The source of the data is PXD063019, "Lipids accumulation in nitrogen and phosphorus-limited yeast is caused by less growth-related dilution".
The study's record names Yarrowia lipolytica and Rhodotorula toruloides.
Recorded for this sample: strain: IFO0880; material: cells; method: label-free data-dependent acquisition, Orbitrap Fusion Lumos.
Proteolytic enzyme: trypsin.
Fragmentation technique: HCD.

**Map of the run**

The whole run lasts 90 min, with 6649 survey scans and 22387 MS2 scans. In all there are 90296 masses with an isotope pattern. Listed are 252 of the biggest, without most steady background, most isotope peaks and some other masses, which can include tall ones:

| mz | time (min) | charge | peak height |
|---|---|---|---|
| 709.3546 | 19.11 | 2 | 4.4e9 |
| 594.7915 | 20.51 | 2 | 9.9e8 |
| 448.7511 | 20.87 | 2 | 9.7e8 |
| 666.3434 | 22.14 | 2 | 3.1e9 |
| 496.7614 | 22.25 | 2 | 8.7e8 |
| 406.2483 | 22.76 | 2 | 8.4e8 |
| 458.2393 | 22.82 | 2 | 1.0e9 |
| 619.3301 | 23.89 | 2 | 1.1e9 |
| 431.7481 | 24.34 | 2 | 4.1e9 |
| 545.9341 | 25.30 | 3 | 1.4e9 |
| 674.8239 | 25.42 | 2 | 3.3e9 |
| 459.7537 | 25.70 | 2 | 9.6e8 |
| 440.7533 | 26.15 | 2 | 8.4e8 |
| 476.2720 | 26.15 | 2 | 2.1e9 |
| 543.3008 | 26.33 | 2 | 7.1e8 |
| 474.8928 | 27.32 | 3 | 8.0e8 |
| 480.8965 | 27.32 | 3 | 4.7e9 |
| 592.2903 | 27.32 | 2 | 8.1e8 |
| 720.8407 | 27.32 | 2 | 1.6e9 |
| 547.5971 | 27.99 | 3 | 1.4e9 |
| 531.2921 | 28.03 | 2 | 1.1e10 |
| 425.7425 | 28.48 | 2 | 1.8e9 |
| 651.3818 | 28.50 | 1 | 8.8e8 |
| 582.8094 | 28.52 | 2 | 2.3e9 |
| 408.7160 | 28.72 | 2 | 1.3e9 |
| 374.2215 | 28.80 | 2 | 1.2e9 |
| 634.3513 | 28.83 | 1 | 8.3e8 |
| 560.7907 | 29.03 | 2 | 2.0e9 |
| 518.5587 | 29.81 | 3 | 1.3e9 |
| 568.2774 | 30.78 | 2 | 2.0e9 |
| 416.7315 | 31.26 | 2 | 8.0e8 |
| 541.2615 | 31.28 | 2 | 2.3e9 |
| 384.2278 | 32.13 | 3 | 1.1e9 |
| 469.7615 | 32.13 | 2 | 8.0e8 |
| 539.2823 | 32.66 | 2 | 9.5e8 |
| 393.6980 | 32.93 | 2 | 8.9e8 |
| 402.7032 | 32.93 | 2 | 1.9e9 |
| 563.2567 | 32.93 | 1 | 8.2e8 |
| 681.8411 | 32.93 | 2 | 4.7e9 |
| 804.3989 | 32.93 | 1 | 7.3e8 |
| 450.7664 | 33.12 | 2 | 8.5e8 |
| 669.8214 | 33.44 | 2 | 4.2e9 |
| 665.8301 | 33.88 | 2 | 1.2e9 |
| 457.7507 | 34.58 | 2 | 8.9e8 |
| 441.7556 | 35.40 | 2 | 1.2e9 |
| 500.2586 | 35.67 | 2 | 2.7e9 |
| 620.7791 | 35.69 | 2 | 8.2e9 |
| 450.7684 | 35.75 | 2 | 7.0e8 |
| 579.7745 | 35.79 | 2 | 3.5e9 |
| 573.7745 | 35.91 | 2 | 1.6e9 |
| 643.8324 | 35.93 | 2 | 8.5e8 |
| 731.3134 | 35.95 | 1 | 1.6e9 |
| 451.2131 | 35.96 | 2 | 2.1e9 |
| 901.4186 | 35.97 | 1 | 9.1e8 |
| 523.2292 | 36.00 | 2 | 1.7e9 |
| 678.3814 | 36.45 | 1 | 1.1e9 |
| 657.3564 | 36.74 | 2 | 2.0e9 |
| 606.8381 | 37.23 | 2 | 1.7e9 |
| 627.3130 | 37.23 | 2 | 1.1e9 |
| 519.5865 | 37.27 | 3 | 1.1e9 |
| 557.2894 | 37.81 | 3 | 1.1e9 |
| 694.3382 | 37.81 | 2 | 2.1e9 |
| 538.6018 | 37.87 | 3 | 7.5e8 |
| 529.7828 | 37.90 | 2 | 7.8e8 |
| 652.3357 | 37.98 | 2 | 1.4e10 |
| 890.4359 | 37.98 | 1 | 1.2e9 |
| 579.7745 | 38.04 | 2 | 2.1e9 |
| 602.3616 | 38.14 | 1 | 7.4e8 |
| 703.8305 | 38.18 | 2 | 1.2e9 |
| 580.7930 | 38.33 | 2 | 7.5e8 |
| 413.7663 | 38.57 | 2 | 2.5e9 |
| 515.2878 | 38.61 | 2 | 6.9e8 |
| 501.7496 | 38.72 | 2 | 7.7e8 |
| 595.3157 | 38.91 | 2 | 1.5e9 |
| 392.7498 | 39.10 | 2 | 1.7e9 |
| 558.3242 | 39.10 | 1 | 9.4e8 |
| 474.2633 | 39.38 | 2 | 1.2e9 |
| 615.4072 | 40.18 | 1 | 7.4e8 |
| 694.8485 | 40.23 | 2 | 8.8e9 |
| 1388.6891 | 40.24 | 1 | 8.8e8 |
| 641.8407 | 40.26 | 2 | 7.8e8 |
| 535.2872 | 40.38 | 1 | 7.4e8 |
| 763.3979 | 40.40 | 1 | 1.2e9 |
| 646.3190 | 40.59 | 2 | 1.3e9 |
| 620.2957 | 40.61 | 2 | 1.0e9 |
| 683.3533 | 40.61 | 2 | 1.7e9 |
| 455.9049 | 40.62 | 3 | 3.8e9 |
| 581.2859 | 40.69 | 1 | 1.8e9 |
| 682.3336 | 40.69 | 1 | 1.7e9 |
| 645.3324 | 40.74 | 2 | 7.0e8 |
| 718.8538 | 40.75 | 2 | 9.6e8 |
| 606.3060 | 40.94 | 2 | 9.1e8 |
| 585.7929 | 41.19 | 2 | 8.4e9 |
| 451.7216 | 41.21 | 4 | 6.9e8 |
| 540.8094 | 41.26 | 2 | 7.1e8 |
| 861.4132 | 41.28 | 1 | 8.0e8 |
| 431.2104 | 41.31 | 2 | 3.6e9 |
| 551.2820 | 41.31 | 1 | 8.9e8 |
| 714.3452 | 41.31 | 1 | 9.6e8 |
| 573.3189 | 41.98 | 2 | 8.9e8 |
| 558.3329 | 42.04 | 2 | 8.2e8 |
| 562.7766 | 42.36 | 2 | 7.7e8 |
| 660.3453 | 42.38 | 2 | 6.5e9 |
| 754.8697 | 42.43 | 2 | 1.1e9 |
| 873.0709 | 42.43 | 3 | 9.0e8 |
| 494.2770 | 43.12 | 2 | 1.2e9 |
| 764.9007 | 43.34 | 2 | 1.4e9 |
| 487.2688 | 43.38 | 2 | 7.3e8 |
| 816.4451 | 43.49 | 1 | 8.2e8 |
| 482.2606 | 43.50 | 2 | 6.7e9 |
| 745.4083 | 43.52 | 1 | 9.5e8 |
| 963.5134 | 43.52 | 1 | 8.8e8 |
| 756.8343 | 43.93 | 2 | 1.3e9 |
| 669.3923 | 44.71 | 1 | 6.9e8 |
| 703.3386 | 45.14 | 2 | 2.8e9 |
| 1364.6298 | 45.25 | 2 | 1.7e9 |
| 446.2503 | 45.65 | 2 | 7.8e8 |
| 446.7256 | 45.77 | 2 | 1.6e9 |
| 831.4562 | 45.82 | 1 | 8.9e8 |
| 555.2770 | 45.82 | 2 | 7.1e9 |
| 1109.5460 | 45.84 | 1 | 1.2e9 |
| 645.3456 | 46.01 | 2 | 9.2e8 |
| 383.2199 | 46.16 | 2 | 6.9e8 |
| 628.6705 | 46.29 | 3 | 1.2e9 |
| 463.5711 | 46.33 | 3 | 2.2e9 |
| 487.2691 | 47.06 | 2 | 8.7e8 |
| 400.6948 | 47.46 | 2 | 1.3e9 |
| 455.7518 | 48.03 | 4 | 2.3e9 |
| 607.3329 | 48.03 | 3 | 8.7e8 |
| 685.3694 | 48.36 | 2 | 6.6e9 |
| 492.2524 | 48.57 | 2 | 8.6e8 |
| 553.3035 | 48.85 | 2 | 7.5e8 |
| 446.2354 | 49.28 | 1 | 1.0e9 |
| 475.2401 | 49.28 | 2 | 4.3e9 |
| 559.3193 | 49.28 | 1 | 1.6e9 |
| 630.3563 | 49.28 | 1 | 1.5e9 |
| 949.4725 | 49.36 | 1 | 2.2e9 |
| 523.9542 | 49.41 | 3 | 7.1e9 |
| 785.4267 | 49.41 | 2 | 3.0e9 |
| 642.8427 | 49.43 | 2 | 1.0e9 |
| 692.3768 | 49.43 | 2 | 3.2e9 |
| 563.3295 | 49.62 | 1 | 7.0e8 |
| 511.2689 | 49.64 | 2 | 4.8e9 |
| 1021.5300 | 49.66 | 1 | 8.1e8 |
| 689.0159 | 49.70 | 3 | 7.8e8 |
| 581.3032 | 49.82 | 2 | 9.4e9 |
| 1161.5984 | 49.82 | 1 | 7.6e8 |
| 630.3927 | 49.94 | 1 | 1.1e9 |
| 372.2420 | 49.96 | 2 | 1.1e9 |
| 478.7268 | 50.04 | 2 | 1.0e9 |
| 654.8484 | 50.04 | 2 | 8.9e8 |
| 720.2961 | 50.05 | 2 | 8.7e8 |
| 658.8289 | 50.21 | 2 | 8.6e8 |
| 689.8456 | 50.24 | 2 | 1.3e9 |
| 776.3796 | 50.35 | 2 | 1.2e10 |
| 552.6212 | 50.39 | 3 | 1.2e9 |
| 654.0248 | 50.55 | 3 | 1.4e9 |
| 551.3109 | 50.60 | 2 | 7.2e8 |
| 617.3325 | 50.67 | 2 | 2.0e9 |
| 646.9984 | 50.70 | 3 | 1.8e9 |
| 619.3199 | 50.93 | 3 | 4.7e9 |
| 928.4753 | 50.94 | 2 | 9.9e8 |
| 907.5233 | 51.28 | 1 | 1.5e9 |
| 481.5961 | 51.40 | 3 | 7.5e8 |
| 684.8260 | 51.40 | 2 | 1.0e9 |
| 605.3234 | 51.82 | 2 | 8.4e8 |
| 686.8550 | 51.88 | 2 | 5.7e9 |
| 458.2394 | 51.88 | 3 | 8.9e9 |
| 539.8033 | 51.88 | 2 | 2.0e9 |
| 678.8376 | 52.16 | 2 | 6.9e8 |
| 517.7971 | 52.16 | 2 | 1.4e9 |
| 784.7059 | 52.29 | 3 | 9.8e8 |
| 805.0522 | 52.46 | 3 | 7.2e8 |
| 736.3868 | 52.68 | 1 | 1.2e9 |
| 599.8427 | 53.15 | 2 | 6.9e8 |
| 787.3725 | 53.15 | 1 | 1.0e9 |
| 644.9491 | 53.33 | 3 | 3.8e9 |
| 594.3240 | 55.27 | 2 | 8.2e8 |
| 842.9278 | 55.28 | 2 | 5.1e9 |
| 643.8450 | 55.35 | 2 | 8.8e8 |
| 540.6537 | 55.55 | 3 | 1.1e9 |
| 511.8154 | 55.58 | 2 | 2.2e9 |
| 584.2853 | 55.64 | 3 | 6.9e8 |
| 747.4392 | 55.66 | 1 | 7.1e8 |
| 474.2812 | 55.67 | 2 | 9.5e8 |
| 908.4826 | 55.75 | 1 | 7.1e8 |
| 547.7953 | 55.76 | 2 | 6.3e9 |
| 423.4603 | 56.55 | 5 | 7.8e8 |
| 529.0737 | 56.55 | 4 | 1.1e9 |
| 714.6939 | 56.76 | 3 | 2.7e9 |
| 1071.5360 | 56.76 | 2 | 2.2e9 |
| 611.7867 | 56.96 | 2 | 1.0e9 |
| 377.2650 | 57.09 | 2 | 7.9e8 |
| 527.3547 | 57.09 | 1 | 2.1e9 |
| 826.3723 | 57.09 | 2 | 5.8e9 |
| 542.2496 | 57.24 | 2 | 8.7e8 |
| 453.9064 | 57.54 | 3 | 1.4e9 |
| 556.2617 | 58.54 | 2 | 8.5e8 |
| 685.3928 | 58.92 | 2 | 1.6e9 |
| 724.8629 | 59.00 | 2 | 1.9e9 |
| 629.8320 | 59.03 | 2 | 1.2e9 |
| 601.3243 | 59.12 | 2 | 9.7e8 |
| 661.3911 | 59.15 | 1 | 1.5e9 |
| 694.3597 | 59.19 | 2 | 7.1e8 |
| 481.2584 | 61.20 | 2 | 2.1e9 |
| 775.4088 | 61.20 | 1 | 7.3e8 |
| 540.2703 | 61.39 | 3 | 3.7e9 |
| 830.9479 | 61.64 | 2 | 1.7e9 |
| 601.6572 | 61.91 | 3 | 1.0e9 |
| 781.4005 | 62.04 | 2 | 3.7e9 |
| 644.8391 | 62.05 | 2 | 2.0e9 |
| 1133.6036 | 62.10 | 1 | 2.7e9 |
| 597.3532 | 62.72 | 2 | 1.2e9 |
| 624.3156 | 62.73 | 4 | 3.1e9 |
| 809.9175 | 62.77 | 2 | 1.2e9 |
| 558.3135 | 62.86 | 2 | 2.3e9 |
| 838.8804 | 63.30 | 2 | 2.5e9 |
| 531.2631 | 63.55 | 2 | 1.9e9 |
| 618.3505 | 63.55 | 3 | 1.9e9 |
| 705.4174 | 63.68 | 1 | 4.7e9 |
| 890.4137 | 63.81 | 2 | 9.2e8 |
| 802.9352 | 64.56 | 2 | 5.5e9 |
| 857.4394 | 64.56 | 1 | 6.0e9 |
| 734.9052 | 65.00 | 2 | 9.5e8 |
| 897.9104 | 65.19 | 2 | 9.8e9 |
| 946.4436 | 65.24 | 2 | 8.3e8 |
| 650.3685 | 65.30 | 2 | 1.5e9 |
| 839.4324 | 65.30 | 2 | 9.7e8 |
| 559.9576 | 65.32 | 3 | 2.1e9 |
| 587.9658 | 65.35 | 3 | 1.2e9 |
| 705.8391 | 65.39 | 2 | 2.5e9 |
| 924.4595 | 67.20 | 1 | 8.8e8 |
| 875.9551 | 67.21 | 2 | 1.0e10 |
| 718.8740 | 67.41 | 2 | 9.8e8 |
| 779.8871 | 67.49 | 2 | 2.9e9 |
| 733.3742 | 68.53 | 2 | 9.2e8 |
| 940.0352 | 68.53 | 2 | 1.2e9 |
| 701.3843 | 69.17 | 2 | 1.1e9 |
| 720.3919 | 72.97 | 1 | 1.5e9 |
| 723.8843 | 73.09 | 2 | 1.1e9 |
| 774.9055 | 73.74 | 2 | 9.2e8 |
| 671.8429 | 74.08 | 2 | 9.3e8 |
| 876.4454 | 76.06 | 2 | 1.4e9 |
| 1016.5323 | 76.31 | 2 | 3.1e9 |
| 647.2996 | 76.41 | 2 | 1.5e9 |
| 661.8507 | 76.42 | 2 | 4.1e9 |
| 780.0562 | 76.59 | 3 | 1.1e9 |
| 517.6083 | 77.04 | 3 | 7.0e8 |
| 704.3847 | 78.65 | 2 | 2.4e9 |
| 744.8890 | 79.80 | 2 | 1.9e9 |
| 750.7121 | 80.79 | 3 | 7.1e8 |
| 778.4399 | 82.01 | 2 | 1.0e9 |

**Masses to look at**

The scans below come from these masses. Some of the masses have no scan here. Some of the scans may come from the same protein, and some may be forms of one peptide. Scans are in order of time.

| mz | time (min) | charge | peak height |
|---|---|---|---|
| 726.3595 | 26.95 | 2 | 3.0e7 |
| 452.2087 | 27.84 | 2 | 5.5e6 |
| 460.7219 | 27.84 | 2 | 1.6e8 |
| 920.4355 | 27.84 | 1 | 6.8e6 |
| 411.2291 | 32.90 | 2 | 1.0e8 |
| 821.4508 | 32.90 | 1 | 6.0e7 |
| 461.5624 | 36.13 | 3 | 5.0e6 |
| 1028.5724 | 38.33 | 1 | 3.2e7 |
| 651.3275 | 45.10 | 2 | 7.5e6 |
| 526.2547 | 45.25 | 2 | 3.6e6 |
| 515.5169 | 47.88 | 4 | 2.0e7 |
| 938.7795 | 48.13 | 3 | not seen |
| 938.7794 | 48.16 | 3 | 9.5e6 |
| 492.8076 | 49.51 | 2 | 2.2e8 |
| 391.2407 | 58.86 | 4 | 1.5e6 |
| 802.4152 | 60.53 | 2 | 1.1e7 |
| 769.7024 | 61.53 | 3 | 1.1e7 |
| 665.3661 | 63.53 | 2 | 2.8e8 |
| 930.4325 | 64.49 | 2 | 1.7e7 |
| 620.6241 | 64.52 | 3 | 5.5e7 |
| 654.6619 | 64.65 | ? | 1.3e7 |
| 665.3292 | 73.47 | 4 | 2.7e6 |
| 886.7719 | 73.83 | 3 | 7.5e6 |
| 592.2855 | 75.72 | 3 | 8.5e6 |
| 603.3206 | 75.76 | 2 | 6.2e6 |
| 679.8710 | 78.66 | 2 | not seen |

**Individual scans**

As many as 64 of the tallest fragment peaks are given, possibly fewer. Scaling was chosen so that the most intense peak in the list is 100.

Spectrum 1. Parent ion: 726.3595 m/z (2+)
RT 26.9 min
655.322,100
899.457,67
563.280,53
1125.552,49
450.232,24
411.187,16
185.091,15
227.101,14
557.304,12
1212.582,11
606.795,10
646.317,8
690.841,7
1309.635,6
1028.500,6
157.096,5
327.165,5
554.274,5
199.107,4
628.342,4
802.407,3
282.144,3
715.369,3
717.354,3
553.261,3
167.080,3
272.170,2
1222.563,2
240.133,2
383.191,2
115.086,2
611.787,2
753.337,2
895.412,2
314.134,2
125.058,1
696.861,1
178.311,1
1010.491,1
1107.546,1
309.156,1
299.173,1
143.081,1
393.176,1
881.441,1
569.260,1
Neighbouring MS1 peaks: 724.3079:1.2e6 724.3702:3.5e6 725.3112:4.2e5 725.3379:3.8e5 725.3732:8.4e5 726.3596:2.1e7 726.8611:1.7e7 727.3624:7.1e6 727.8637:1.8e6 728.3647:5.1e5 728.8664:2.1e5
What it could be: {"AAPSPEPSSAPSTPR": "99%"}
Protein: Uncharacterized protein (AAT19DRAFT_12656, A0A2T0AGV3)
Interpreted peaks: a2 115.086; b2 143.081; int PS-CO 157.096; int PS-H2O 167.080; int PS 185.091; int TP 199.107; int PE 227.101; b3 240.133; y2 272.170; int PSP 282.144; a4 299.173; b4-H2O 309.156; int SPE 314.134; b4 327.165; int PSTP 383.191; int PSPE 411.187; y9^2 450.232; b6 553.261; y11-H2O^2 554.274; y5 557.304; y11^2 563.280; y12^2 606.795; y6 628.342; y13-H2O^2 646.317; y13^2 655.322; y14^2 690.841; y7 715.369; precursor-H2O^2 717.354; y8 802.407; y9-H2O 881.441; b10 895.412; y9 899.457; y10-H2O 1010.491; y10 1028.500; y11-H2O 1107.546; y11 1125.552; y12 1212.582; y13 1309.635

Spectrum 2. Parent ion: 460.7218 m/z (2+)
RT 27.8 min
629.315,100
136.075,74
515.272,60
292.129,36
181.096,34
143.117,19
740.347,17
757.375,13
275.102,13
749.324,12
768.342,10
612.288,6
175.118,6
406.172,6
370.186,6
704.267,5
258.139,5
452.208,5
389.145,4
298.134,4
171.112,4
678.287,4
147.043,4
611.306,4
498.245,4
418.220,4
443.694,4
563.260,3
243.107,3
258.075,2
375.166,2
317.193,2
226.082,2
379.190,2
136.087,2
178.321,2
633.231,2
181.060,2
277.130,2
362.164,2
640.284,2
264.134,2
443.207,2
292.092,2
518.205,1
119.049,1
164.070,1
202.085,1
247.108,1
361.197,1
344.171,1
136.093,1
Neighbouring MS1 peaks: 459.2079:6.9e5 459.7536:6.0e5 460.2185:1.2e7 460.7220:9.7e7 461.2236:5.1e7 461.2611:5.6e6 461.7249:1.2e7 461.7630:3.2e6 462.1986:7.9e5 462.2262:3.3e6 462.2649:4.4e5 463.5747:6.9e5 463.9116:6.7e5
What it could be: {"YQNPGWR": "99%"}
Protein: BY PROTMAP: gi|472582581|gb|EMS20259.1| pentatricopeptide repeat protein [Rhodosporidium toruloides NP11] (FGENESH: predicted gene_5.372, A0A0K3CIC4)
Interpreted peaks: imm(Y) 136.075; y1 175.118; int QN 243.107; y4^2 258.139; a2 264.134; b2-NH3 275.102; b2 292.129; y2-NH3 344.171; y2 361.197; y6^2 379.190; b3-NH3 389.145; b3 406.172; y3 418.220; precursor-NH3^2 452.208; y4-NH3 498.245; y4 515.272; y5-NH3 612.288; y5 629.315; y6-NH3 740.347; y6 757.375

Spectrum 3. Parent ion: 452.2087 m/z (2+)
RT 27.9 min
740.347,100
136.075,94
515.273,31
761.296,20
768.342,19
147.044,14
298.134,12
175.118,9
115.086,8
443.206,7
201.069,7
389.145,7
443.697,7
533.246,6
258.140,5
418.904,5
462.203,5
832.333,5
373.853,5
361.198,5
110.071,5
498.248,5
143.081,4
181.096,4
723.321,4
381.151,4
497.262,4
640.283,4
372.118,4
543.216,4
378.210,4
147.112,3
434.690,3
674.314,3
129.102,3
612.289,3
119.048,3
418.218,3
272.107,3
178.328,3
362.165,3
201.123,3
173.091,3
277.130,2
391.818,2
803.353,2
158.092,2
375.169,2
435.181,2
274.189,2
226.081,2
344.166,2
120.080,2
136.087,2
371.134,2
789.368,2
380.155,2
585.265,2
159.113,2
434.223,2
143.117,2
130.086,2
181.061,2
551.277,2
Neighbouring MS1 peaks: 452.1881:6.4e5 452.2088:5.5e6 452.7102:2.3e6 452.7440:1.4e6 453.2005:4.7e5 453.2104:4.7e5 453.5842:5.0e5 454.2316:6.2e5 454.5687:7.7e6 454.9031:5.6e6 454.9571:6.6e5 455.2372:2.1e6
What it could be: {"YQ(-nh3)NPGWR": "50%", "YQN(-nh3)PGWR": "25%"}
The doubt is over which residue is modified.
Protein: BY PROTMAP: gi|472582581|gb|EMS20259.1| pentatricopeptide repeat protein [Rhodosporidium toruloides NP11] (FGENESH: predicted gene_5.372, A0A0K3CIC4), if the peptide is right
Interpreted peaks for the first candidate: imm(Y) 136.075; y1-NH3 158.092; y1 175.118; int Q(-nh3)N 226.081; y4^2 258.140; y2 361.198; y6-NH3^2 362.165; b3-H2O 371.134; b3-NH3 372.118; int Q(-nh3)NPG 380.155; b3 389.145; y3 418.218; precursor-H2O^2 443.206; precursor-NH3^2 443.697; y4-H2O 497.262; y4-NH3 498.248; y4 515.273; b5 543.216; y5-NH3 612.289; y6-NH3 723.321; y6 740.347

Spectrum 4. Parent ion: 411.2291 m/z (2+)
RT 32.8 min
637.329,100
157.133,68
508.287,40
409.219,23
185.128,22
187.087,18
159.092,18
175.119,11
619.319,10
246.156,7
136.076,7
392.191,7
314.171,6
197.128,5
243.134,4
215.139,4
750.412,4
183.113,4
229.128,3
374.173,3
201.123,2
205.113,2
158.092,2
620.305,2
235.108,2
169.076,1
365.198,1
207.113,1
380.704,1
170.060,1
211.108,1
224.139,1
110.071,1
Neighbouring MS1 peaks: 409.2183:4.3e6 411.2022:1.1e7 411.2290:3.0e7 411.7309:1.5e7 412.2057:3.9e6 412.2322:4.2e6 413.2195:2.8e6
What it could be: {"ALEVYAR": "99%"}
Protein: BY PROTMAP: gi|472582581|gb|EMS20259.1| pentatricopeptide repeat protein [Rhodosporidium toruloides NP11] (FGENESH: predicted gene_5.372, A0A0K3CIC4)
Interpreted peaks: imm(Y) 136.076; a2 157.133; y1-NH3 158.092; y1 175.119; b2 185.128; int YA-CO 207.113; int LE-CO 215.139; y2-NH3 229.128; int YA 235.108; int LE 243.134; y2 246.156; b3 314.171; y3-NH3 392.191; y3 409.219; y4 508.287; y5-H2O 619.319; y5-NH3 620.305; y5 637.329; y6 750.412

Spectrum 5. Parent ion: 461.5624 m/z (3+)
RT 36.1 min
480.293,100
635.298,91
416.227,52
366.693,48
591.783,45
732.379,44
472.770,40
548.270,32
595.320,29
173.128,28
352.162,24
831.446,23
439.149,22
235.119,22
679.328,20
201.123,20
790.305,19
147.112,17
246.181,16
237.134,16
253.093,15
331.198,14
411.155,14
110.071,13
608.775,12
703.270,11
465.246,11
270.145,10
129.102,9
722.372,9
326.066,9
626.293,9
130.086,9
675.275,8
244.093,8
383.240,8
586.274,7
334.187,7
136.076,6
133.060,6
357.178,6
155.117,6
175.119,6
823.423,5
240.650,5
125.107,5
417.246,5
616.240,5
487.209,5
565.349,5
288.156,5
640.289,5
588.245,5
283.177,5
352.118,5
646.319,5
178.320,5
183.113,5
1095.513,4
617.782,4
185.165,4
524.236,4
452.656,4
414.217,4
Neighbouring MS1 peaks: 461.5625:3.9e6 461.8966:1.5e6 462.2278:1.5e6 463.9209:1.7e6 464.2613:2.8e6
What it could be: {"LSSC(triox)IVHDPHVK": "90%"}
Protein: BY PROTMAP: gi|472584014|gb|EMS21630.1| aminocarboxymuconate-semialdehyde decarboxylase [Rhodosporidium toruloides NP11] gi|647400345|emb|CDR45740.1| RHTO0S11e03928g1_1 [Rhodosporidium toruloides] (FGENESH: predicted gene_3.151, A0A0K3C812)
Interpreted peaks: imm(H) 110.071; y1-H2O 129.102; y1-NH3 130.086; y1 147.112; a2 173.128; b2-H2O 183.113; b2 201.123; int PH 235.119; int VH 237.134; y4^2 240.650; y2 246.181; int HD 253.093; b3-H2O 270.145; b3 288.156; int SSC(triox) 326.066; int PHV 334.187; int SC(triox)I 352.118; int VHD 352.162; y6^2 366.693; y3 383.240; a4 411.155; y7^2 416.227; b4 439.149; int IVHD 465.246; y8^2 472.770; y4 480.293; y9^2 548.270; y10^2 591.783; y5 595.320; y11-H2O^2 626.293; y11^2 635.298; y6 732.379; y7 831.446

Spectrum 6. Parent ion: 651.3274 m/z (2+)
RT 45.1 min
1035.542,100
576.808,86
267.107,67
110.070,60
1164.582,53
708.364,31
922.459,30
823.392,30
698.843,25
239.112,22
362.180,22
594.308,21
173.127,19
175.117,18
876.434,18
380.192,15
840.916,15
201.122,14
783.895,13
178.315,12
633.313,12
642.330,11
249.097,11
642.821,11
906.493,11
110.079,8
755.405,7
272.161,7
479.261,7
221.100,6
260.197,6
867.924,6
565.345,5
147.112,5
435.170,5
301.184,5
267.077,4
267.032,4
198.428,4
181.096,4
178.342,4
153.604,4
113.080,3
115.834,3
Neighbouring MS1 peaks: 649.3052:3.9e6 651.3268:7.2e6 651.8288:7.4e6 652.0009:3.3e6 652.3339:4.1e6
What it could be: {"HELVDQYLER": "99%"}
Protein: BY PROTMAP: gi|472582581|gb|EMS20259.1| pentatricopeptide repeat protein [Rhodosporidium toruloides NP11] (FGENESH: predicted gene_5.372, A0A0K3CIC4)
Interpreted peaks: imm(H) 110.070; y1 175.117; a2 239.112; b2-H2O 249.097; b2 267.107; b3-H2O 362.180; b3 380.192; b4 479.261; precursor-NH3^2 642.821; y5 708.364; y6 823.392; y7 922.459; y8 1035.542; y9 1164.582

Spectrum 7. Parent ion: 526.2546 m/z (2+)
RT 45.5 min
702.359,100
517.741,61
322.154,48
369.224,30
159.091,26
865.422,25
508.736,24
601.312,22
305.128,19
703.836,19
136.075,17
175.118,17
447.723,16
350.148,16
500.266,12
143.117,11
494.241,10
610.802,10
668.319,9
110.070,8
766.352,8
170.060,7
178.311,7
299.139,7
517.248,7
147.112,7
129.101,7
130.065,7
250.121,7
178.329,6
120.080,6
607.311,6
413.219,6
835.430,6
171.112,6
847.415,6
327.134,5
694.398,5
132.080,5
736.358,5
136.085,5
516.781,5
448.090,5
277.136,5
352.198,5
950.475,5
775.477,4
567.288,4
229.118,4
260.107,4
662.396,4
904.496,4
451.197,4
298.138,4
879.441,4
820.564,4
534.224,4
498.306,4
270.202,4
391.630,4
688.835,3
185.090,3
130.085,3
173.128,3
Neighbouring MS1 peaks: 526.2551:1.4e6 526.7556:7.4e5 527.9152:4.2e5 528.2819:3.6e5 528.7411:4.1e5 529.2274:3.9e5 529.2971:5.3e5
What it could be: {"WYTTMPPR": "99%"}
Protein: AP complex subunit sigma (FGENESH: predicted gene_16.36, A0A061BIE1)
Interpreted peaks: imm(Y) 136.075; imm(W) 159.091; y1 175.118; a2 322.154; b2 350.148; y3-NH3 352.198; y3 369.224; b3 451.197; y4 500.266; precursor-H2O^2 517.248; precursor-NH3^2 517.741; y5 601.312; y6 702.359; y7-H2O 847.415; y7 865.422

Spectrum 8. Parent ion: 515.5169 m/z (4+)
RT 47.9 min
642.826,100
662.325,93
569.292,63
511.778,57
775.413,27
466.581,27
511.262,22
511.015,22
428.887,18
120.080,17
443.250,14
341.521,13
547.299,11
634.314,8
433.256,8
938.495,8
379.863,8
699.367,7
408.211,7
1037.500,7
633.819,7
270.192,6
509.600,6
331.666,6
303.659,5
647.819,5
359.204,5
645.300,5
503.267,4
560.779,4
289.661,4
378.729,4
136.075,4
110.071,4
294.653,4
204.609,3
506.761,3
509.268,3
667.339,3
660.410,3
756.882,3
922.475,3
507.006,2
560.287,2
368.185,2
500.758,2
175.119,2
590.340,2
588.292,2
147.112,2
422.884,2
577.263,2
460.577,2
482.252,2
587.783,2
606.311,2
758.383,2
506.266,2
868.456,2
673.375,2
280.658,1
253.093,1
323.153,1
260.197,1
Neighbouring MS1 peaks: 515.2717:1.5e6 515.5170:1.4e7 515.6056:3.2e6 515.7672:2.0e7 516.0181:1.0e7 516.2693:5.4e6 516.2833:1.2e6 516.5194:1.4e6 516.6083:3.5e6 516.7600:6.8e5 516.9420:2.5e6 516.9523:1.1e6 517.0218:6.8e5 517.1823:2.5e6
What it could be: {"RLYNDLFDHEQLRPSR": "99%"}
Protein: BY PROTMAP: gi|472582581|gb|EMS20259.1| pentatricopeptide repeat protein [Rhodosporidium toruloides NP11] (FGENESH: predicted gene_5.372, A0A0K3CIC4)
Interpreted peaks: imm(H) 110.071; imm(F) 120.080; imm(Y) 136.075; y1 175.119; int DH 253.093; b2 270.192; b5-NH3^2 323.153; b5^2 331.666; y8^3 341.521; y3 359.204; y6^2 378.729; y9^3 379.863; y10^3 428.887; b3 433.256; y7^2 443.250; y11^3 466.581; y8-NH3^2 503.267; precursor-H2O^4 511.015; precursor-NH3^4 511.262; y8^2 511.778; b4 547.299; y9-H2O^2 560.287; y9-NH3^2 560.779; y9^2 569.292; b9^2 587.783; y10-H2O^2 633.819; y10-NH3^2 634.314; y10^2 642.826; b5-NH3 645.300; b5 662.325; y11^2 699.367; y12^2 756.882; b6-NH3 758.383; b6 775.413; y7-NH3 868.456; b7 922.475; b8 1037.500

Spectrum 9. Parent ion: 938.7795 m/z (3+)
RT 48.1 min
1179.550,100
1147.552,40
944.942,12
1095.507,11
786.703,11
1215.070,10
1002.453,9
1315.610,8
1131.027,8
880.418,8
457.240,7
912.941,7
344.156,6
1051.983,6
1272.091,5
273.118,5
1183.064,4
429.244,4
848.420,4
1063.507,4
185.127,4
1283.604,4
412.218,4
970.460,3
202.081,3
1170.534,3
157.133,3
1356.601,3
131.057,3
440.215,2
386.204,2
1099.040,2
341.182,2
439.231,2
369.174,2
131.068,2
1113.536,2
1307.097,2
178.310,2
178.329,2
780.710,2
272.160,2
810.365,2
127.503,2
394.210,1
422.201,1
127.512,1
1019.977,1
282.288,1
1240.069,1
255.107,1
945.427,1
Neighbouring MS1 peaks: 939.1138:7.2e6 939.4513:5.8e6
What it could be: {"LASNAPASVDEPTYREPSTYETM(ox)IR": "90%"}
Protein: BY PROTMAP: gi|472582581|gb|EMS20259.1| pentatricopeptide repeat protein [Rhodosporidium toruloides NP11] (FGENESH: predicted gene_5.372, A0A0K3CIC4)
Interpreted peaks: a2 157.133; b2 185.127; int SN 202.081; int ASN-H2O 255.107; b3 272.160; int ASN 273.118; int ASNA 344.156; b4-NH3 369.174; b4 386.204; a5 429.244; b5-H2O 439.231; b5-NH3 440.215; b5 457.240; y14-CH4SO^2 848.420; y14^2 880.418; y15-CH4SO^2 912.941; y15^2 944.942; y16-CH4SO^2 970.460; y16^2 1002.453; y17^2 1051.983; y18-CH4SO^2 1063.507; y18^2 1095.507; y9 1113.536; y19^2 1131.027; y20-CH4SO^2 1147.552; y20-H2O^2 1170.534; y20^2 1179.550; y21-CH4SO^2 1183.064; y21^2 1215.070; y22^2 1272.091; y23-CH4SO^2 1283.604; y23-NH3^2 1307.097; y23^2 1315.610

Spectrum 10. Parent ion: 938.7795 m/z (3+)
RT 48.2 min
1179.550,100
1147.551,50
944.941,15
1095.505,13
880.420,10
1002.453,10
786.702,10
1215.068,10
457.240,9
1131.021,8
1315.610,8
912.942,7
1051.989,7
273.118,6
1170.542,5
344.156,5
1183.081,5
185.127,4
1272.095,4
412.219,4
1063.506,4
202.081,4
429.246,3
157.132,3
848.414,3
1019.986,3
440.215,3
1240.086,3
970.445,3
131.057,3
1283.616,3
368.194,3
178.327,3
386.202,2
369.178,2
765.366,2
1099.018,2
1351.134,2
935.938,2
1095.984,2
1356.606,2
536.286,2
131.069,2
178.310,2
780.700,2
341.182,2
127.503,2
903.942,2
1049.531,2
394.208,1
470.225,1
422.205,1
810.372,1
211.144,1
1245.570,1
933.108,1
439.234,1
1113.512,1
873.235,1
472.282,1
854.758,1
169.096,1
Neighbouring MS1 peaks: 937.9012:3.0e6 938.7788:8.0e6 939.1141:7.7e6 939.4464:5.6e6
The same precursor as scan 9 and at about the same time. The peaks in common include scan 9's y16^2, y17^2, y18^2, y19^2, y20^2, y21^2, y22^2 and y23^2.
What it could be: {"LASNAPASVDEPTYREPSTYETM(ox)IR": "99%"}
Protein: BY PROTMAP: gi|472582581|gb|EMS20259.1| pentatricopeptide repeat protein [Rhodosporidium toruloides NP11] (FGENESH: predicted gene_5.372, A0A0K3CIC4)
Interpreted peaks: a2 157.132; int AP 169.096; b2 185.127; int SN 202.081; int ASN 273.118; int ASNA 344.156; b4-H2O 368.194; b4-NH3 369.178; b4 386.202; a5 429.246; b5-H2O 439.234; b5-NH3 440.215; b5 457.240; int PASVD 470.225; y4 536.286; y14^2 880.420; y15-CH4SO^2 912.942; precursor-NH3^3 933.108; y15-H2O^2 935.938; y15^2 944.941; y16^2 1002.453; y17-CH4SO^2 1019.986; y9-CH4SO 1049.531; y17^2 1051.989; y18-CH4SO^2 1063.506; y18^2 1095.505; y19-CH4SO^2 1099.018; y19^2 1131.021; y20-CH4SO^2 1147.551; y20-H2O^2 1170.542; y20^2 1179.550; y21^2 1215.068; y22-CH4SO^2 1240.086; y22^2 1272.095; y23^2 1315.610; y24^2 1351.134

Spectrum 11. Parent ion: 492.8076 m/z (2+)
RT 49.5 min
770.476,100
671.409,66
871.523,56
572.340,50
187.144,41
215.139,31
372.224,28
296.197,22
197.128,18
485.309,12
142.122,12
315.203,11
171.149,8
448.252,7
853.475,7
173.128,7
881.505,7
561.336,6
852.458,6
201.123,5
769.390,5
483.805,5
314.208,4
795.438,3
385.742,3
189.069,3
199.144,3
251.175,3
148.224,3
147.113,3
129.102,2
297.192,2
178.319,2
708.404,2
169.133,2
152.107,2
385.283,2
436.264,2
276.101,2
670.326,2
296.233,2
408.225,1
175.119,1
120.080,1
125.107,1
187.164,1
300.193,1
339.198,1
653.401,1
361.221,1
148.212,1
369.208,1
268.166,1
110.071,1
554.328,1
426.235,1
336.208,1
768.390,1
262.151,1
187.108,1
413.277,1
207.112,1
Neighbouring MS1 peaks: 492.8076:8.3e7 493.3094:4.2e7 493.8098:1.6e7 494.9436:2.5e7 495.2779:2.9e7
What it could be: {"ITVVSIGPAK": "99%"}
Protein: Probable electron transfer flavoprotein subunit beta (RHTO0S_09e04148g, A0A061BBX0)
Interpreted peaks: y1-H2O 129.102; y1 147.113; int VV-CO 171.149; int VS 187.108; a2 187.144; b2-H2O 197.128; int VV 199.144; y2-NH3 201.123; b2 215.139; int IGP 268.166; b3-H2O 296.197; y3-H2O 297.192; int TVV 300.193; b3 314.208; y3 315.203; y7^2 336.208; y4 372.224; a4 385.283; y8^2 385.742; b4 413.277; y9^2 436.264; precursor-H2O^2 483.805; y5 485.309; y6-H2O 554.328; y6 572.340; y7-H2O 653.401; y7 671.409; y8 770.476; y9 871.523

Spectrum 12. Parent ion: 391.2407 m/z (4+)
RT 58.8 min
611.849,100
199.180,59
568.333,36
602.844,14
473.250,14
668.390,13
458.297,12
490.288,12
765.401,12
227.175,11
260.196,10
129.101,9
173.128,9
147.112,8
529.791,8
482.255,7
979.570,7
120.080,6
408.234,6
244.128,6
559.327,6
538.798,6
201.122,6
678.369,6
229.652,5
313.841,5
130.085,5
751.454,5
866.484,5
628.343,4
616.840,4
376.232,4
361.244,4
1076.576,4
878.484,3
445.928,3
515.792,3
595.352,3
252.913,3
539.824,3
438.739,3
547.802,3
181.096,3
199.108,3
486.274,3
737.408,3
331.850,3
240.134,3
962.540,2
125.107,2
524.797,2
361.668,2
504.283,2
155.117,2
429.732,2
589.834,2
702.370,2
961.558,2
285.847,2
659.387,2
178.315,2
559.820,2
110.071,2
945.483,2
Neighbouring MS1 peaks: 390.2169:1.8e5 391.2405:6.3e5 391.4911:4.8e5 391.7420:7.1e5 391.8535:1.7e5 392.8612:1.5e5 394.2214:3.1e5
What it could be: {"LILSGVLDRHPTLK": "99%"}
Protein: BY PROTMAP: gi|472584014|gb|EMS21630.1| aminocarboxymuconate-semialdehyde decarboxylase [Rhodosporidium toruloides NP11] gi|647400345|emb|CDR45740.1| RHTO0S11e03928g1_1 [Rhodosporidium toruloides] (FGENESH: predicted gene_3.151, A0A0K3C812)
Interpreted peaks: imm(H) 110.071; y1-H2O 129.101; y1-NH3 130.085; y1 147.112; int LS-CO 173.128; int PT-H2O 181.096; int PT 199.108; a2 199.180; int LS 201.122; b2 227.175; y4^2 229.652; int SGV 244.128; y2 260.196; y3 361.244; y6^2 376.232; y11^3 408.234; y12^3 445.928; y4 458.297; y8^2 490.288; y9^2 539.824; y10-H2O^2 559.327; y10-NH3^2 559.820; y10^2 568.333; y5 595.352; y11-H2O^2 602.844; y11^2 611.849; y12-H2O^2 659.387; y12^2 668.390; y6 751.454; y7 866.484; y8-H2O 961.558; y8-NH3 962.540; y8 979.570

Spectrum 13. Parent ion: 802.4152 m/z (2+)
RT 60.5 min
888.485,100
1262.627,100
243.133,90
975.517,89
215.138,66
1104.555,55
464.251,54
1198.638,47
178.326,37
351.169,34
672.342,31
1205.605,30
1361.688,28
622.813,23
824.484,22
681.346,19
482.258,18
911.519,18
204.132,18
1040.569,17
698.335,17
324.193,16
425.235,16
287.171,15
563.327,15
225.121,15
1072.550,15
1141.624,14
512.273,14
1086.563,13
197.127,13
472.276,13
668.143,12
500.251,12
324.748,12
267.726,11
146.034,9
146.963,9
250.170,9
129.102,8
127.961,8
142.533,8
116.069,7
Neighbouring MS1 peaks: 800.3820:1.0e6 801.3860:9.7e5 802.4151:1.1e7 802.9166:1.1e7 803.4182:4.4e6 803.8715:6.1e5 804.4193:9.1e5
What it could be: {"ELVGTESPDLVIM(ox)GK": "99%"}
Protein: Probable electron transfer flavoprotein subunit beta (RHTO0S_09e04148g, A0A061BBX0)
Interpreted peaks: y1-H2O 129.102; y2 204.132; a2 215.138; b2-H2O 225.121; b2 243.133; y3-CH4SO 287.171; b3-H2O 324.193; y3 351.169; int PDLV 425.235; y4 464.251; b5-H2O 482.258; y5 563.327; y12-H2O^2 622.813; y13-H2O^2 672.342; y13^2 681.346; b7-H2O 698.335; y8-CH4SO 824.484; y8 888.485; y9-CH4SO 911.519; y9 975.517; y10 1104.555; y11 1205.605; y12 1262.627; y13 1361.688

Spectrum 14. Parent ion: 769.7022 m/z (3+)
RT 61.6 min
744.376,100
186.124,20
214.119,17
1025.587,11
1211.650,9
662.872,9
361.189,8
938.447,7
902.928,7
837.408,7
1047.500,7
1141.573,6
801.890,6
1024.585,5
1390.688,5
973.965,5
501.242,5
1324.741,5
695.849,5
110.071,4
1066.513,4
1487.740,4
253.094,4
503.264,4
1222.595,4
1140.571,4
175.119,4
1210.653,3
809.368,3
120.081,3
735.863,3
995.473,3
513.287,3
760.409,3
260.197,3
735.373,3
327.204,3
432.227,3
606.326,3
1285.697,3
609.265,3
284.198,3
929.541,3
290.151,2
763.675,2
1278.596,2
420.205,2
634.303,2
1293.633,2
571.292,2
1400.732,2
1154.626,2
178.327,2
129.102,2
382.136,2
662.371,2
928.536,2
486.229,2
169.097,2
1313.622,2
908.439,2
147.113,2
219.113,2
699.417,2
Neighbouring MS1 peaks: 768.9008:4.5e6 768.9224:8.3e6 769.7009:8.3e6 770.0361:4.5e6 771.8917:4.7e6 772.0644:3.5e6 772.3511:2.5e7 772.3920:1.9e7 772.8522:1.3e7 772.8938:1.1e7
What it could be: {"NVFAAMADPPAGVASVGNHPNDR": "99%"}
Protein: BY PROTMAP: gi|472582581|gb|EMS20259.1| pentatricopeptide repeat protein [Rhodosporidium toruloides NP11] (FGENESH: predicted gene_5.372, A0A0K3CIC4)
Interpreted peaks: imm(H) 110.071; imm(F) 120.081; int PA 169.097; y1 175.119; a2 186.124; b2 214.119; int FA 219.113; int FAA 290.151; b3 361.189; b4 432.227; y4 501.242; b5 503.264; b6 634.303; y14^2 695.849; y15-H2O^2 735.373; y15-NH3^2 735.863; y15^2 744.376; y16^2 801.890; y7 809.368; y17^2 837.408; y18^2 902.928; y8 908.439; y19^2 938.447; y20^2 973.965; y9 995.473; y21^2 1047.500; y10 1066.513; y12 1222.595; y13 1293.633; y14 1390.688; y15 1487.740

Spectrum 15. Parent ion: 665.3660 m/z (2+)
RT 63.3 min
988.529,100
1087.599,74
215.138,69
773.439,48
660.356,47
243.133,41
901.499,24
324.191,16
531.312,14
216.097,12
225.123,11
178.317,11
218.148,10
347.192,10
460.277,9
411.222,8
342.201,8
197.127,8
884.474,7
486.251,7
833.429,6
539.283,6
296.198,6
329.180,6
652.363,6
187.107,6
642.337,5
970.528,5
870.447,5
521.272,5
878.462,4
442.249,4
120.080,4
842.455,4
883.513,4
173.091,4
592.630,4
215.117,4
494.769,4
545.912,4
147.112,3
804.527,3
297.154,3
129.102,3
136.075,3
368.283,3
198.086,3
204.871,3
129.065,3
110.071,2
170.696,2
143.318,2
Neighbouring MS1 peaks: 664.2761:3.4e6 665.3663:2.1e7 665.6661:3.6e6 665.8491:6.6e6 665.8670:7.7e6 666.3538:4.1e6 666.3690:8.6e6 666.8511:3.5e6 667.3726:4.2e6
What it could be: {"EIVSQIEALEAK": "99%"}
Protein: BY PROTMAP: gi|472582581|gb|EMS20259.1| pentatricopeptide repeat protein [Rhodosporidium toruloides NP11] (FGENESH: predicted gene_5.372, A0A0K3CIC4)
Interpreted peaks: y1-H2O 129.102; y1 147.112; int VS 187.107; int SQ-H2O 198.086; a2 215.138; int SQ 216.097; y2 218.148; b2-H2O 225.123; b2 243.133; b3-H2O 324.191; y3-H2O 329.180; b3 342.201; y3 347.192; b4-H2O 411.222; y8-H2O^2 442.249; y4 460.277; y9-NH3^2 486.251; y9^2 494.769; y5 531.312; b5-H2O 539.283; b6-H2O 652.363; y6 660.356; y7 773.439; a8 842.455; b8 870.447; y8-NH3 884.474; y8 901.499; y9-H2O 970.528; y9 988.529; y10 1087.599

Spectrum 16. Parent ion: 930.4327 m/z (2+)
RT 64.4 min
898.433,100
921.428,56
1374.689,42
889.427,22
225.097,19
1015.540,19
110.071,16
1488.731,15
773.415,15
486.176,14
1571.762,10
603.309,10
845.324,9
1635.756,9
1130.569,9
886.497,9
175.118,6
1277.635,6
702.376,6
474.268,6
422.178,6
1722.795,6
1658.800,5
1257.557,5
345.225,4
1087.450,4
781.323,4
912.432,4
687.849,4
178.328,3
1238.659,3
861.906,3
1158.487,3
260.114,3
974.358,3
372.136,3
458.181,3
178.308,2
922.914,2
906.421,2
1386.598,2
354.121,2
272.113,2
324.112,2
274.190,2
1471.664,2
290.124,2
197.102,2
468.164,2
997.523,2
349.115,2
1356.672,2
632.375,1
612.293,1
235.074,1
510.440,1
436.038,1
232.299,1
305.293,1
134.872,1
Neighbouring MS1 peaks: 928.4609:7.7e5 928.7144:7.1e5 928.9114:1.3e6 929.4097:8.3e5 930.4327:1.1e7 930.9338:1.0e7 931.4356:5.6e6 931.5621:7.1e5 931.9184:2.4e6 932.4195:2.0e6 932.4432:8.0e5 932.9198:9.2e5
What it could be: {"HSM(ox)NPFDEIAVEEAVR": "99%"}
Protein: Probable electron transfer flavoprotein subunit beta (RHTO0S_09e04148g, A0A061BBX0)
Interpreted peaks: imm(H) 110.071; y1 175.118; a2 197.102; b2 225.097; int SM(ox) 235.074; y2 274.190; y3 345.225; int SM(ox)N 349.115; b3-H2O 354.121; b3 372.136; b4-CH4SO 422.178; a4 458.181; b4-H2O 468.164; y4 474.268; b4 486.176; y5 603.309; y12^2 687.849; y6 702.376; y7 773.415; b7-CH4SO 781.323; b7 845.324; y15^2 861.906; y8 886.497; precursor-CH4SO^2 898.433; precursor-H2O^2 921.428; b8 974.358; y9-H2O 997.523; y9 1015.540; b9 1087.450; y10 1130.569; b10 1158.487; b11 1257.557; y11 1277.635; y12-H2O 1356.672; y12 1374.689; b12 1386.598; y13 1488.731; y14-CH4SO 1571.762; y14 1635.756; y15-CH4SO 1658.800; y15 1722.795

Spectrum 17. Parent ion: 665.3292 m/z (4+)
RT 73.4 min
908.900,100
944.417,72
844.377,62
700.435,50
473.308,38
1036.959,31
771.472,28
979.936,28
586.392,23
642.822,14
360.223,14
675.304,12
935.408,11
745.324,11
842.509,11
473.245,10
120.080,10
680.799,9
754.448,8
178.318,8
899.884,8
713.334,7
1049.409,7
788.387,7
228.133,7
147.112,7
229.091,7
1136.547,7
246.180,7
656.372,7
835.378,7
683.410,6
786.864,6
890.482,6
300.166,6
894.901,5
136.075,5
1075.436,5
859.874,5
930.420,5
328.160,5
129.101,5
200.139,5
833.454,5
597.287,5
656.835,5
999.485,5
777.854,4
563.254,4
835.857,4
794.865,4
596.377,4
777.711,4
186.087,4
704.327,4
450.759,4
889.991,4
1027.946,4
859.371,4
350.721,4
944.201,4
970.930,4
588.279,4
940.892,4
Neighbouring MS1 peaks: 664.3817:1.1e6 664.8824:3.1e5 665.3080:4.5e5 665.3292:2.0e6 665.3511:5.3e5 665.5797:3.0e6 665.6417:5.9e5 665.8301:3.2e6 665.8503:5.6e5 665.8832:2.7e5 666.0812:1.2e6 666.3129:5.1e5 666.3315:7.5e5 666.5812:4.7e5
What it could be: {"GGNVDALTRN(deam)HGMTFDEAANILNVK": "90%"}
Protein: Mitochondrial import inner membrane translocase subunit TIM16 (Rt10032_c11g4414, A0A511KJ32)
Interpreted peaks: imm(F) 120.080; y1-H2O 129.101; y1 147.112; int AN 186.087; int NI-CO 200.139; int NI 228.133; b3 229.091; y2 246.180; a4 300.166; b4 328.160; y6^2 350.721; y3 360.223; y4 473.308; b16^3 563.254; y5 586.392; b12-H2O^2 588.279; b12^2 597.287; y6-NH3 683.410; y6 700.435; b14-H2O^2 704.327; b14^2 713.334; y7-NH3 754.448; y7 771.472; y21^3 777.711; b15-H2O^2 777.854; b15^2 786.864; b16-H2O^2 835.378; b16-NH3^2 835.857; y8 842.509; b16^2 844.377; b17^2 908.900; b18-H2O^2 935.408; b18^2 944.417; b19-H2O^2 970.930; b19^2 979.936; b10 999.485; b20-H2O^2 1027.946; b20^2 1036.959; b11 1136.547

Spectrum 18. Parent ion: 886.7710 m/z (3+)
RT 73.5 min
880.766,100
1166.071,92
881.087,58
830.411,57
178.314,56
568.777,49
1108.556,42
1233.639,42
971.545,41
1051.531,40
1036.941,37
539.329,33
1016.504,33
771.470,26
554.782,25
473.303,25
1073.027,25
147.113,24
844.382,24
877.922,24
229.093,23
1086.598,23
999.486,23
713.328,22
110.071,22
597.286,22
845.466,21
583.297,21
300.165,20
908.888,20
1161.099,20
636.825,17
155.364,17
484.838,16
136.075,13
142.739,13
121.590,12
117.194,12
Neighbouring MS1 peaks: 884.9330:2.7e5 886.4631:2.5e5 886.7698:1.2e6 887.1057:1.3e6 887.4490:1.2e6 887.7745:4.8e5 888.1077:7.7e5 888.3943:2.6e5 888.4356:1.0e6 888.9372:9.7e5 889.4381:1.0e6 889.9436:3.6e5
The same neutral mass as scan 17, at another charge and at about the same time. Shared peaks include that scan's b12^2, b14^2, b16^2, b17^2, b20^2, y1, y4 and y7.
What it could be: {"GGNVDALTRN(deam)HGMTFDEAANILNVK": "98%"}
Protein: Mitochondrial import inner membrane translocase subunit TIM16 (Rt10032_c11g4414, A0A511KJ32)
Interpreted peaks: imm(H) 110.071; y1 147.113; b3 229.093; y4 473.303; b11^2 568.777; b12^2 597.286; b14^2 713.328; y7 771.470; y15^2 830.411; b16^2 844.382; precursor-H2O^3 880.766; precursor-NH3^3 881.087; b17^2 908.888; y9 971.545; b10 999.486; y18^2 1016.504; b20^2 1036.941; y19^2 1073.027; y10 1086.598; y20^2 1108.556; y21^2 1166.071; y11 1233.639

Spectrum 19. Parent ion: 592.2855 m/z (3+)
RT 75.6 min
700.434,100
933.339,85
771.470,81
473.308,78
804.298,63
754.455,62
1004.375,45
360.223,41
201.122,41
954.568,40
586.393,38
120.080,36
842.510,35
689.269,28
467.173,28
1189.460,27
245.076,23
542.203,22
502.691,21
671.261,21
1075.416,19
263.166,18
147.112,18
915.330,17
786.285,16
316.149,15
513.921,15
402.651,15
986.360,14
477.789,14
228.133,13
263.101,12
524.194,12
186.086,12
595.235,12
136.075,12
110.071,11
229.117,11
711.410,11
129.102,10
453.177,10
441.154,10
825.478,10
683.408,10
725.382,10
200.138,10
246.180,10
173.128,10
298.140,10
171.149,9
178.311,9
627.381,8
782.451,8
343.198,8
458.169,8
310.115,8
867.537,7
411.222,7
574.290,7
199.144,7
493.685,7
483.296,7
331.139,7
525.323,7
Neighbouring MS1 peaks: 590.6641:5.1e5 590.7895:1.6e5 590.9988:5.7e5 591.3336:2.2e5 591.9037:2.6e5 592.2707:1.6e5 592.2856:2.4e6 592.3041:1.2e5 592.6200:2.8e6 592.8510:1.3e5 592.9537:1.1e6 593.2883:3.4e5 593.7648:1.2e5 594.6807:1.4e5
Compared with scan 17, the neutral mass is about 883.45 Da lighter. Recurring here: that scan's y1, y2, y3, y4, y5, y6, y7 and y8. Shifted by that mass, divided by the ion's charge: scan 17's b16^2 to 402.651 (b7^2 here), b17^2 to 467.173 (b8^2 here), b18^2 to 502.691 (b9^2 here), b20^2 to 595.235 (b11^2 here).
What it could be: {"N(deam)HGMTFDEAANILNVK": "98%"}
Protein: Mitochondrial import inner membrane translocase subunit TIM16 (Rt10032_c11g4414, A0A511KJ32)
Interpreted peaks: imm(H) 110.071; imm(F) 120.080; y1-H2O 129.102; y1 147.112; int AN 186.086; int NI-CO 200.138; int NI 228.133; int DE 245.076; y2 246.180; int FD 263.101; b3 310.115; y3-NH3 343.198; y3 360.223; b7^2 402.651; b4 441.154; b8-H2O^2 458.169; b8^2 467.173; y4 473.308; b9-H2O^2 493.685; b9^2 502.691; b5-H2O 524.194; b5 542.203; y5 586.393; b11^2 595.235; b6-H2O 671.261; y6-NH3 683.408; b6 689.269; y6 700.434; y7 771.470; b7-H2O 786.285; b7 804.298; y8-NH3 825.478; y8 842.510; b8-H2O 915.330; b8 933.339; b9-H2O 986.360; b9 1004.375; b10 1075.416; b11 1189.460

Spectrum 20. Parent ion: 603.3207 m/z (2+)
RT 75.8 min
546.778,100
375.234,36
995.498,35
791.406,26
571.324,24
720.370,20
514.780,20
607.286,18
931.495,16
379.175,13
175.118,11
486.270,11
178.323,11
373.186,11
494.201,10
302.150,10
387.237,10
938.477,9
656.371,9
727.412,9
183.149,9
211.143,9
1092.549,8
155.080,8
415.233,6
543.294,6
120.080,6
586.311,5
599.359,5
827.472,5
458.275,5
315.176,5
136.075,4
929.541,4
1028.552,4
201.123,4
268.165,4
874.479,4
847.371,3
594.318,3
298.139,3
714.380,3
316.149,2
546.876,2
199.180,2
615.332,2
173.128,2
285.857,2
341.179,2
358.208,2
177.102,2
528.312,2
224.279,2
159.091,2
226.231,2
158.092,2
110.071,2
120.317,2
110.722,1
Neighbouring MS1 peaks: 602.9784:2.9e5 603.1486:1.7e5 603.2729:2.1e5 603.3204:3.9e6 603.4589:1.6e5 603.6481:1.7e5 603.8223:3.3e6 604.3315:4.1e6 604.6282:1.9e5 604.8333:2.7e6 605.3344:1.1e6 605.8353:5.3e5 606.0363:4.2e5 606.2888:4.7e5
What it could be: {"LPGFALLDGM(ox)R": "99%"}
Protein: BY PROTMAP: gi|472582581|gb|EMS20259.1| pentatricopeptide repeat protein [Rhodosporidium toruloides NP11] (FGENESH: predicted gene_5.372, A0A0K3CIC4)
Interpreted peaks: imm(F) 120.080; int PG 155.080; y1-NH3 158.092; y1 175.118; a2 183.149; b2 211.143; b3 268.165; int PGF 302.150; y3-CH4SO 315.176; int PGFA 373.186; y3 379.175; a4 387.237; b4 415.233; a5 458.275; b5 486.270; y4 494.201; y10-CH4SO^2 514.780; y10^2 546.778; precursor-CH4SO^2 571.324; precursor-H2O^2 594.318; b6 599.359; y5 607.286; y6-CH4SO 656.371; y6 720.370; y7-CH4SO 727.412; y7 791.406; b8 827.472; y8-CH4SO 874.479; y9-CH4SO 931.495; y8 938.477; y9 995.498; y10-CH4SO 1028.552; y10 1092.549

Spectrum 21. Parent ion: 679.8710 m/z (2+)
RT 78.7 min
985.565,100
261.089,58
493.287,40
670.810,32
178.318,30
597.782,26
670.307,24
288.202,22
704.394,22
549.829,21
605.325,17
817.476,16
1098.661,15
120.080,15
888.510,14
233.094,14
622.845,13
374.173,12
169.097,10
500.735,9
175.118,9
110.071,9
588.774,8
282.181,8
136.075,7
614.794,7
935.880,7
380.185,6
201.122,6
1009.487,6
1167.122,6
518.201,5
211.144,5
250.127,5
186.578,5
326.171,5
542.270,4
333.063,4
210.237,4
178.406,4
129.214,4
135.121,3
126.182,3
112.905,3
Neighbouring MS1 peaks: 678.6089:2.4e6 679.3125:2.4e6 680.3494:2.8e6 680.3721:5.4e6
What it could be: {"MQ(deam)LPAIVTTDLR": "98%"}
Protein: Probable electron transfer flavoprotein subunit beta (RHTO0S_09e04148g, A0A061BBX0)
Interpreted peaks: int PA 169.097; y1 175.118; int VT 201.122; int LP 211.144; a2 233.094; b2 261.089; int LPA 282.181; y2 288.202; b3 374.173; y9^2 493.287; b5 542.270; y10^2 549.829; y5 605.325; y6 704.394; y7 817.476; y8 888.510; y9 985.565; y10 1098.661

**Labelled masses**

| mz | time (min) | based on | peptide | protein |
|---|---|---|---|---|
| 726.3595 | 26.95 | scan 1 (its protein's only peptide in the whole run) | AAPSPEPSSAPSTPR | Uncharacterized protein (A0A2T0AGV3) (rests on one peptide) |
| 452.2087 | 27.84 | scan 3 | YQ(-nh3)NPGWR (only a guess) | BY PROTMAP: gi|472582581|gb|EMS20259.1| pentatricopeptide repeat protein [Rhodosporidium toruloides NP11] (A0A0K3CIC4), if the peptide is right |
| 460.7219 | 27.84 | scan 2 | YQNPGWR | BY PROTMAP: gi|472582581|gb|EMS20259.1| pentatricopeptide repeat protein [Rhodosporidium toruloides NP11] (A0A0K3CIC4) |
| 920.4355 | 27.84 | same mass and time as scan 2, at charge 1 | YQNPGWR | BY PROTMAP: gi|472582581|gb|EMS20259.1| pentatricopeptide repeat protein [Rhodosporidium toruloides NP11] (A0A0K3CIC4) |
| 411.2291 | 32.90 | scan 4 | ALEVYAR | BY PROTMAP: gi|472582581|gb|EMS20259.1| pentatricopeptide repeat protein [Rhodosporidium toruloides NP11] (A0A0K3CIC4) |
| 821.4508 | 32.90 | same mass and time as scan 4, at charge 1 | ALEVYAR | BY PROTMAP: gi|472582581|gb|EMS20259.1| pentatricopeptide repeat protein [Rhodosporidium toruloides NP11] (A0A0K3CIC4) |
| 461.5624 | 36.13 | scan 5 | LSSC(triox)IVHDPHVK | BY PROTMAP: gi|472584014|gb|EMS21630.1| aminocarboxymuconate-semialdehyde decarboxylase [Rhodosporidium toruloides NP11] gi|647400345|emb|CDR45740.1| RHTO0S11e03928g1_1 [Rhodosporidium toruloides] (A0A0K3C812) |
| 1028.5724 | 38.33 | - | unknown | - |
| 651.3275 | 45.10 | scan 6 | HELVDQYLER | BY PROTMAP: gi|472582581|gb|EMS20259.1| pentatricopeptide repeat protein [Rhodosporidium toruloides NP11] (A0A0K3CIC4) |
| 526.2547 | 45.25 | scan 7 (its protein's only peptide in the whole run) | WYTTMPPR | AP complex subunit sigma (A0A061BIE1) (rests on one peptide) |
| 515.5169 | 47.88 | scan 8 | RLYNDLFDHEQLRPSR | BY PROTMAP: gi|472582581|gb|EMS20259.1| pentatricopeptide repeat protein [Rhodosporidium toruloides NP11] (A0A0K3CIC4) |
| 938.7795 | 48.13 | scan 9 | LASNAPASVDEPTYREPSTYETM(ox)IR | BY PROTMAP: gi|472582581|gb|EMS20259.1| pentatricopeptide repeat protein [Rhodosporidium toruloides NP11] (A0A0K3CIC4) |
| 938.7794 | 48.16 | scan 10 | LASNAPASVDEPTYREPSTYETM(ox)IR | BY PROTMAP: gi|472582581|gb|EMS20259.1| pentatricopeptide repeat protein [Rhodosporidium toruloides NP11] (A0A0K3CIC4) |
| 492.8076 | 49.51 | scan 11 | ITVVSIGPAK | Probable electron transfer flavoprotein subunit beta (A0A061BBX0) |
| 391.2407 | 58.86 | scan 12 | LILSGVLDRHPTLK | BY PROTMAP: gi|472584014|gb|EMS21630.1| aminocarboxymuconate-semialdehyde decarboxylase [Rhodosporidium toruloides NP11] gi|647400345|emb|CDR45740.1| RHTO0S11e03928g1_1 [Rhodosporidium toruloides] (A0A0K3C812) |
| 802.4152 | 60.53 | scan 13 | ELVGTESPDLVIM(ox)GK | Probable electron transfer flavoprotein subunit beta (A0A061BBX0) |
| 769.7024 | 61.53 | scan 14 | NVFAAMADPPAGVASVGNHPNDR | BY PROTMAP: gi|472582581|gb|EMS20259.1| pentatricopeptide repeat protein [Rhodosporidium toruloides NP11] (A0A0K3CIC4) |
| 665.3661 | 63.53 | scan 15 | EIVSQIEALEAK | BY PROTMAP: gi|472582581|gb|EMS20259.1| pentatricopeptide repeat protein [Rhodosporidium toruloides NP11] (A0A0K3CIC4) |
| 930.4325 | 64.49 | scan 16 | HSM(ox)NPFDEIAVEEAVR | Probable electron transfer flavoprotein subunit beta (A0A061BBX0) |
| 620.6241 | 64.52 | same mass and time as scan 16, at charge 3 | HSM(ox)NPFDEIAVEEAVR | Probable electron transfer flavoprotein subunit beta (A0A061BBX0) |
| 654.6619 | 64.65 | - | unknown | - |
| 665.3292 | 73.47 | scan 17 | GGNVDALTRN(deam)HGMTFDEAANILNVK | Mitochondrial import inner membrane translocase subunit TIM16 (A0A511KJ32) |
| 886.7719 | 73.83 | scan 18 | GGNVDALTRN(deam)HGMTFDEAANILNVK | Mitochondrial import inner membrane translocase subunit TIM16 (A0A511KJ32) |
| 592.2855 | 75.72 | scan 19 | N(deam)HGMTFDEAANILNVK | Mitochondrial import inner membrane translocase subunit TIM16 (A0A511KJ32) |
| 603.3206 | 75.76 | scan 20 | LPGFALLDGM(ox)R | BY PROTMAP: gi|472582581|gb|EMS20259.1| pentatricopeptide repeat protein [Rhodosporidium toruloides NP11] (A0A0K3CIC4) |
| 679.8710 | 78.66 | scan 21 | MQ(deam)LPAIVTTDLR | Probable electron transfer flavoprotein subunit beta (A0A061BBX0) |

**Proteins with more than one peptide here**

- Scans 2, 4, 6, 8, 9, 10, 14, 15 and 20: 8 peptides of BY PROTMAP: gi|472582581|gb|EMS20259.1| pentatricopeptide repeat protein [Rhodosporidium toruloides NP11] (FGENESH: predicted gene_5.372, A0A0K3CIC4). These scans cover residues 472-487, 503-514, 603-609, 756-766, 1516-1525, 1556-1578, 1585-1609 and 1620-1626 of its 1658 residues. Scan 3 may belong here too.
- Scans 5 and 12: 2 peptides of BY PROTMAP: gi|472584014|gb|EMS21630.1| aminocarboxymuconate-semialdehyde decarboxylase [Rhodosporidium toruloides NP11] gi|647400345|emb|CDR45740.1| RHTO0S11e03928g1_1 [Rhodosporidium toruloides] (FGENESH: predicted gene_3.151, A0A0K3C812). These scans cover residues 238-251 and 268-279 of its 410 residues.
- Scans 11, 13, 16 and 21: 4 peptides of Probable electron transfer flavoprotein subunit beta (RHTO0S_09e04148g, A0A061BBX0). These scans cover residues 39-54, 66-75, 113-127 and 180-191 of its 260 residues.
- Scans 17, 18 and 19: 2 peptides of Mitochondrial import inner membrane translocase subunit TIM16 (Rt10032_c11g4414, A0A511KJ32). These scans cover residues 50-74 of its 153 residues.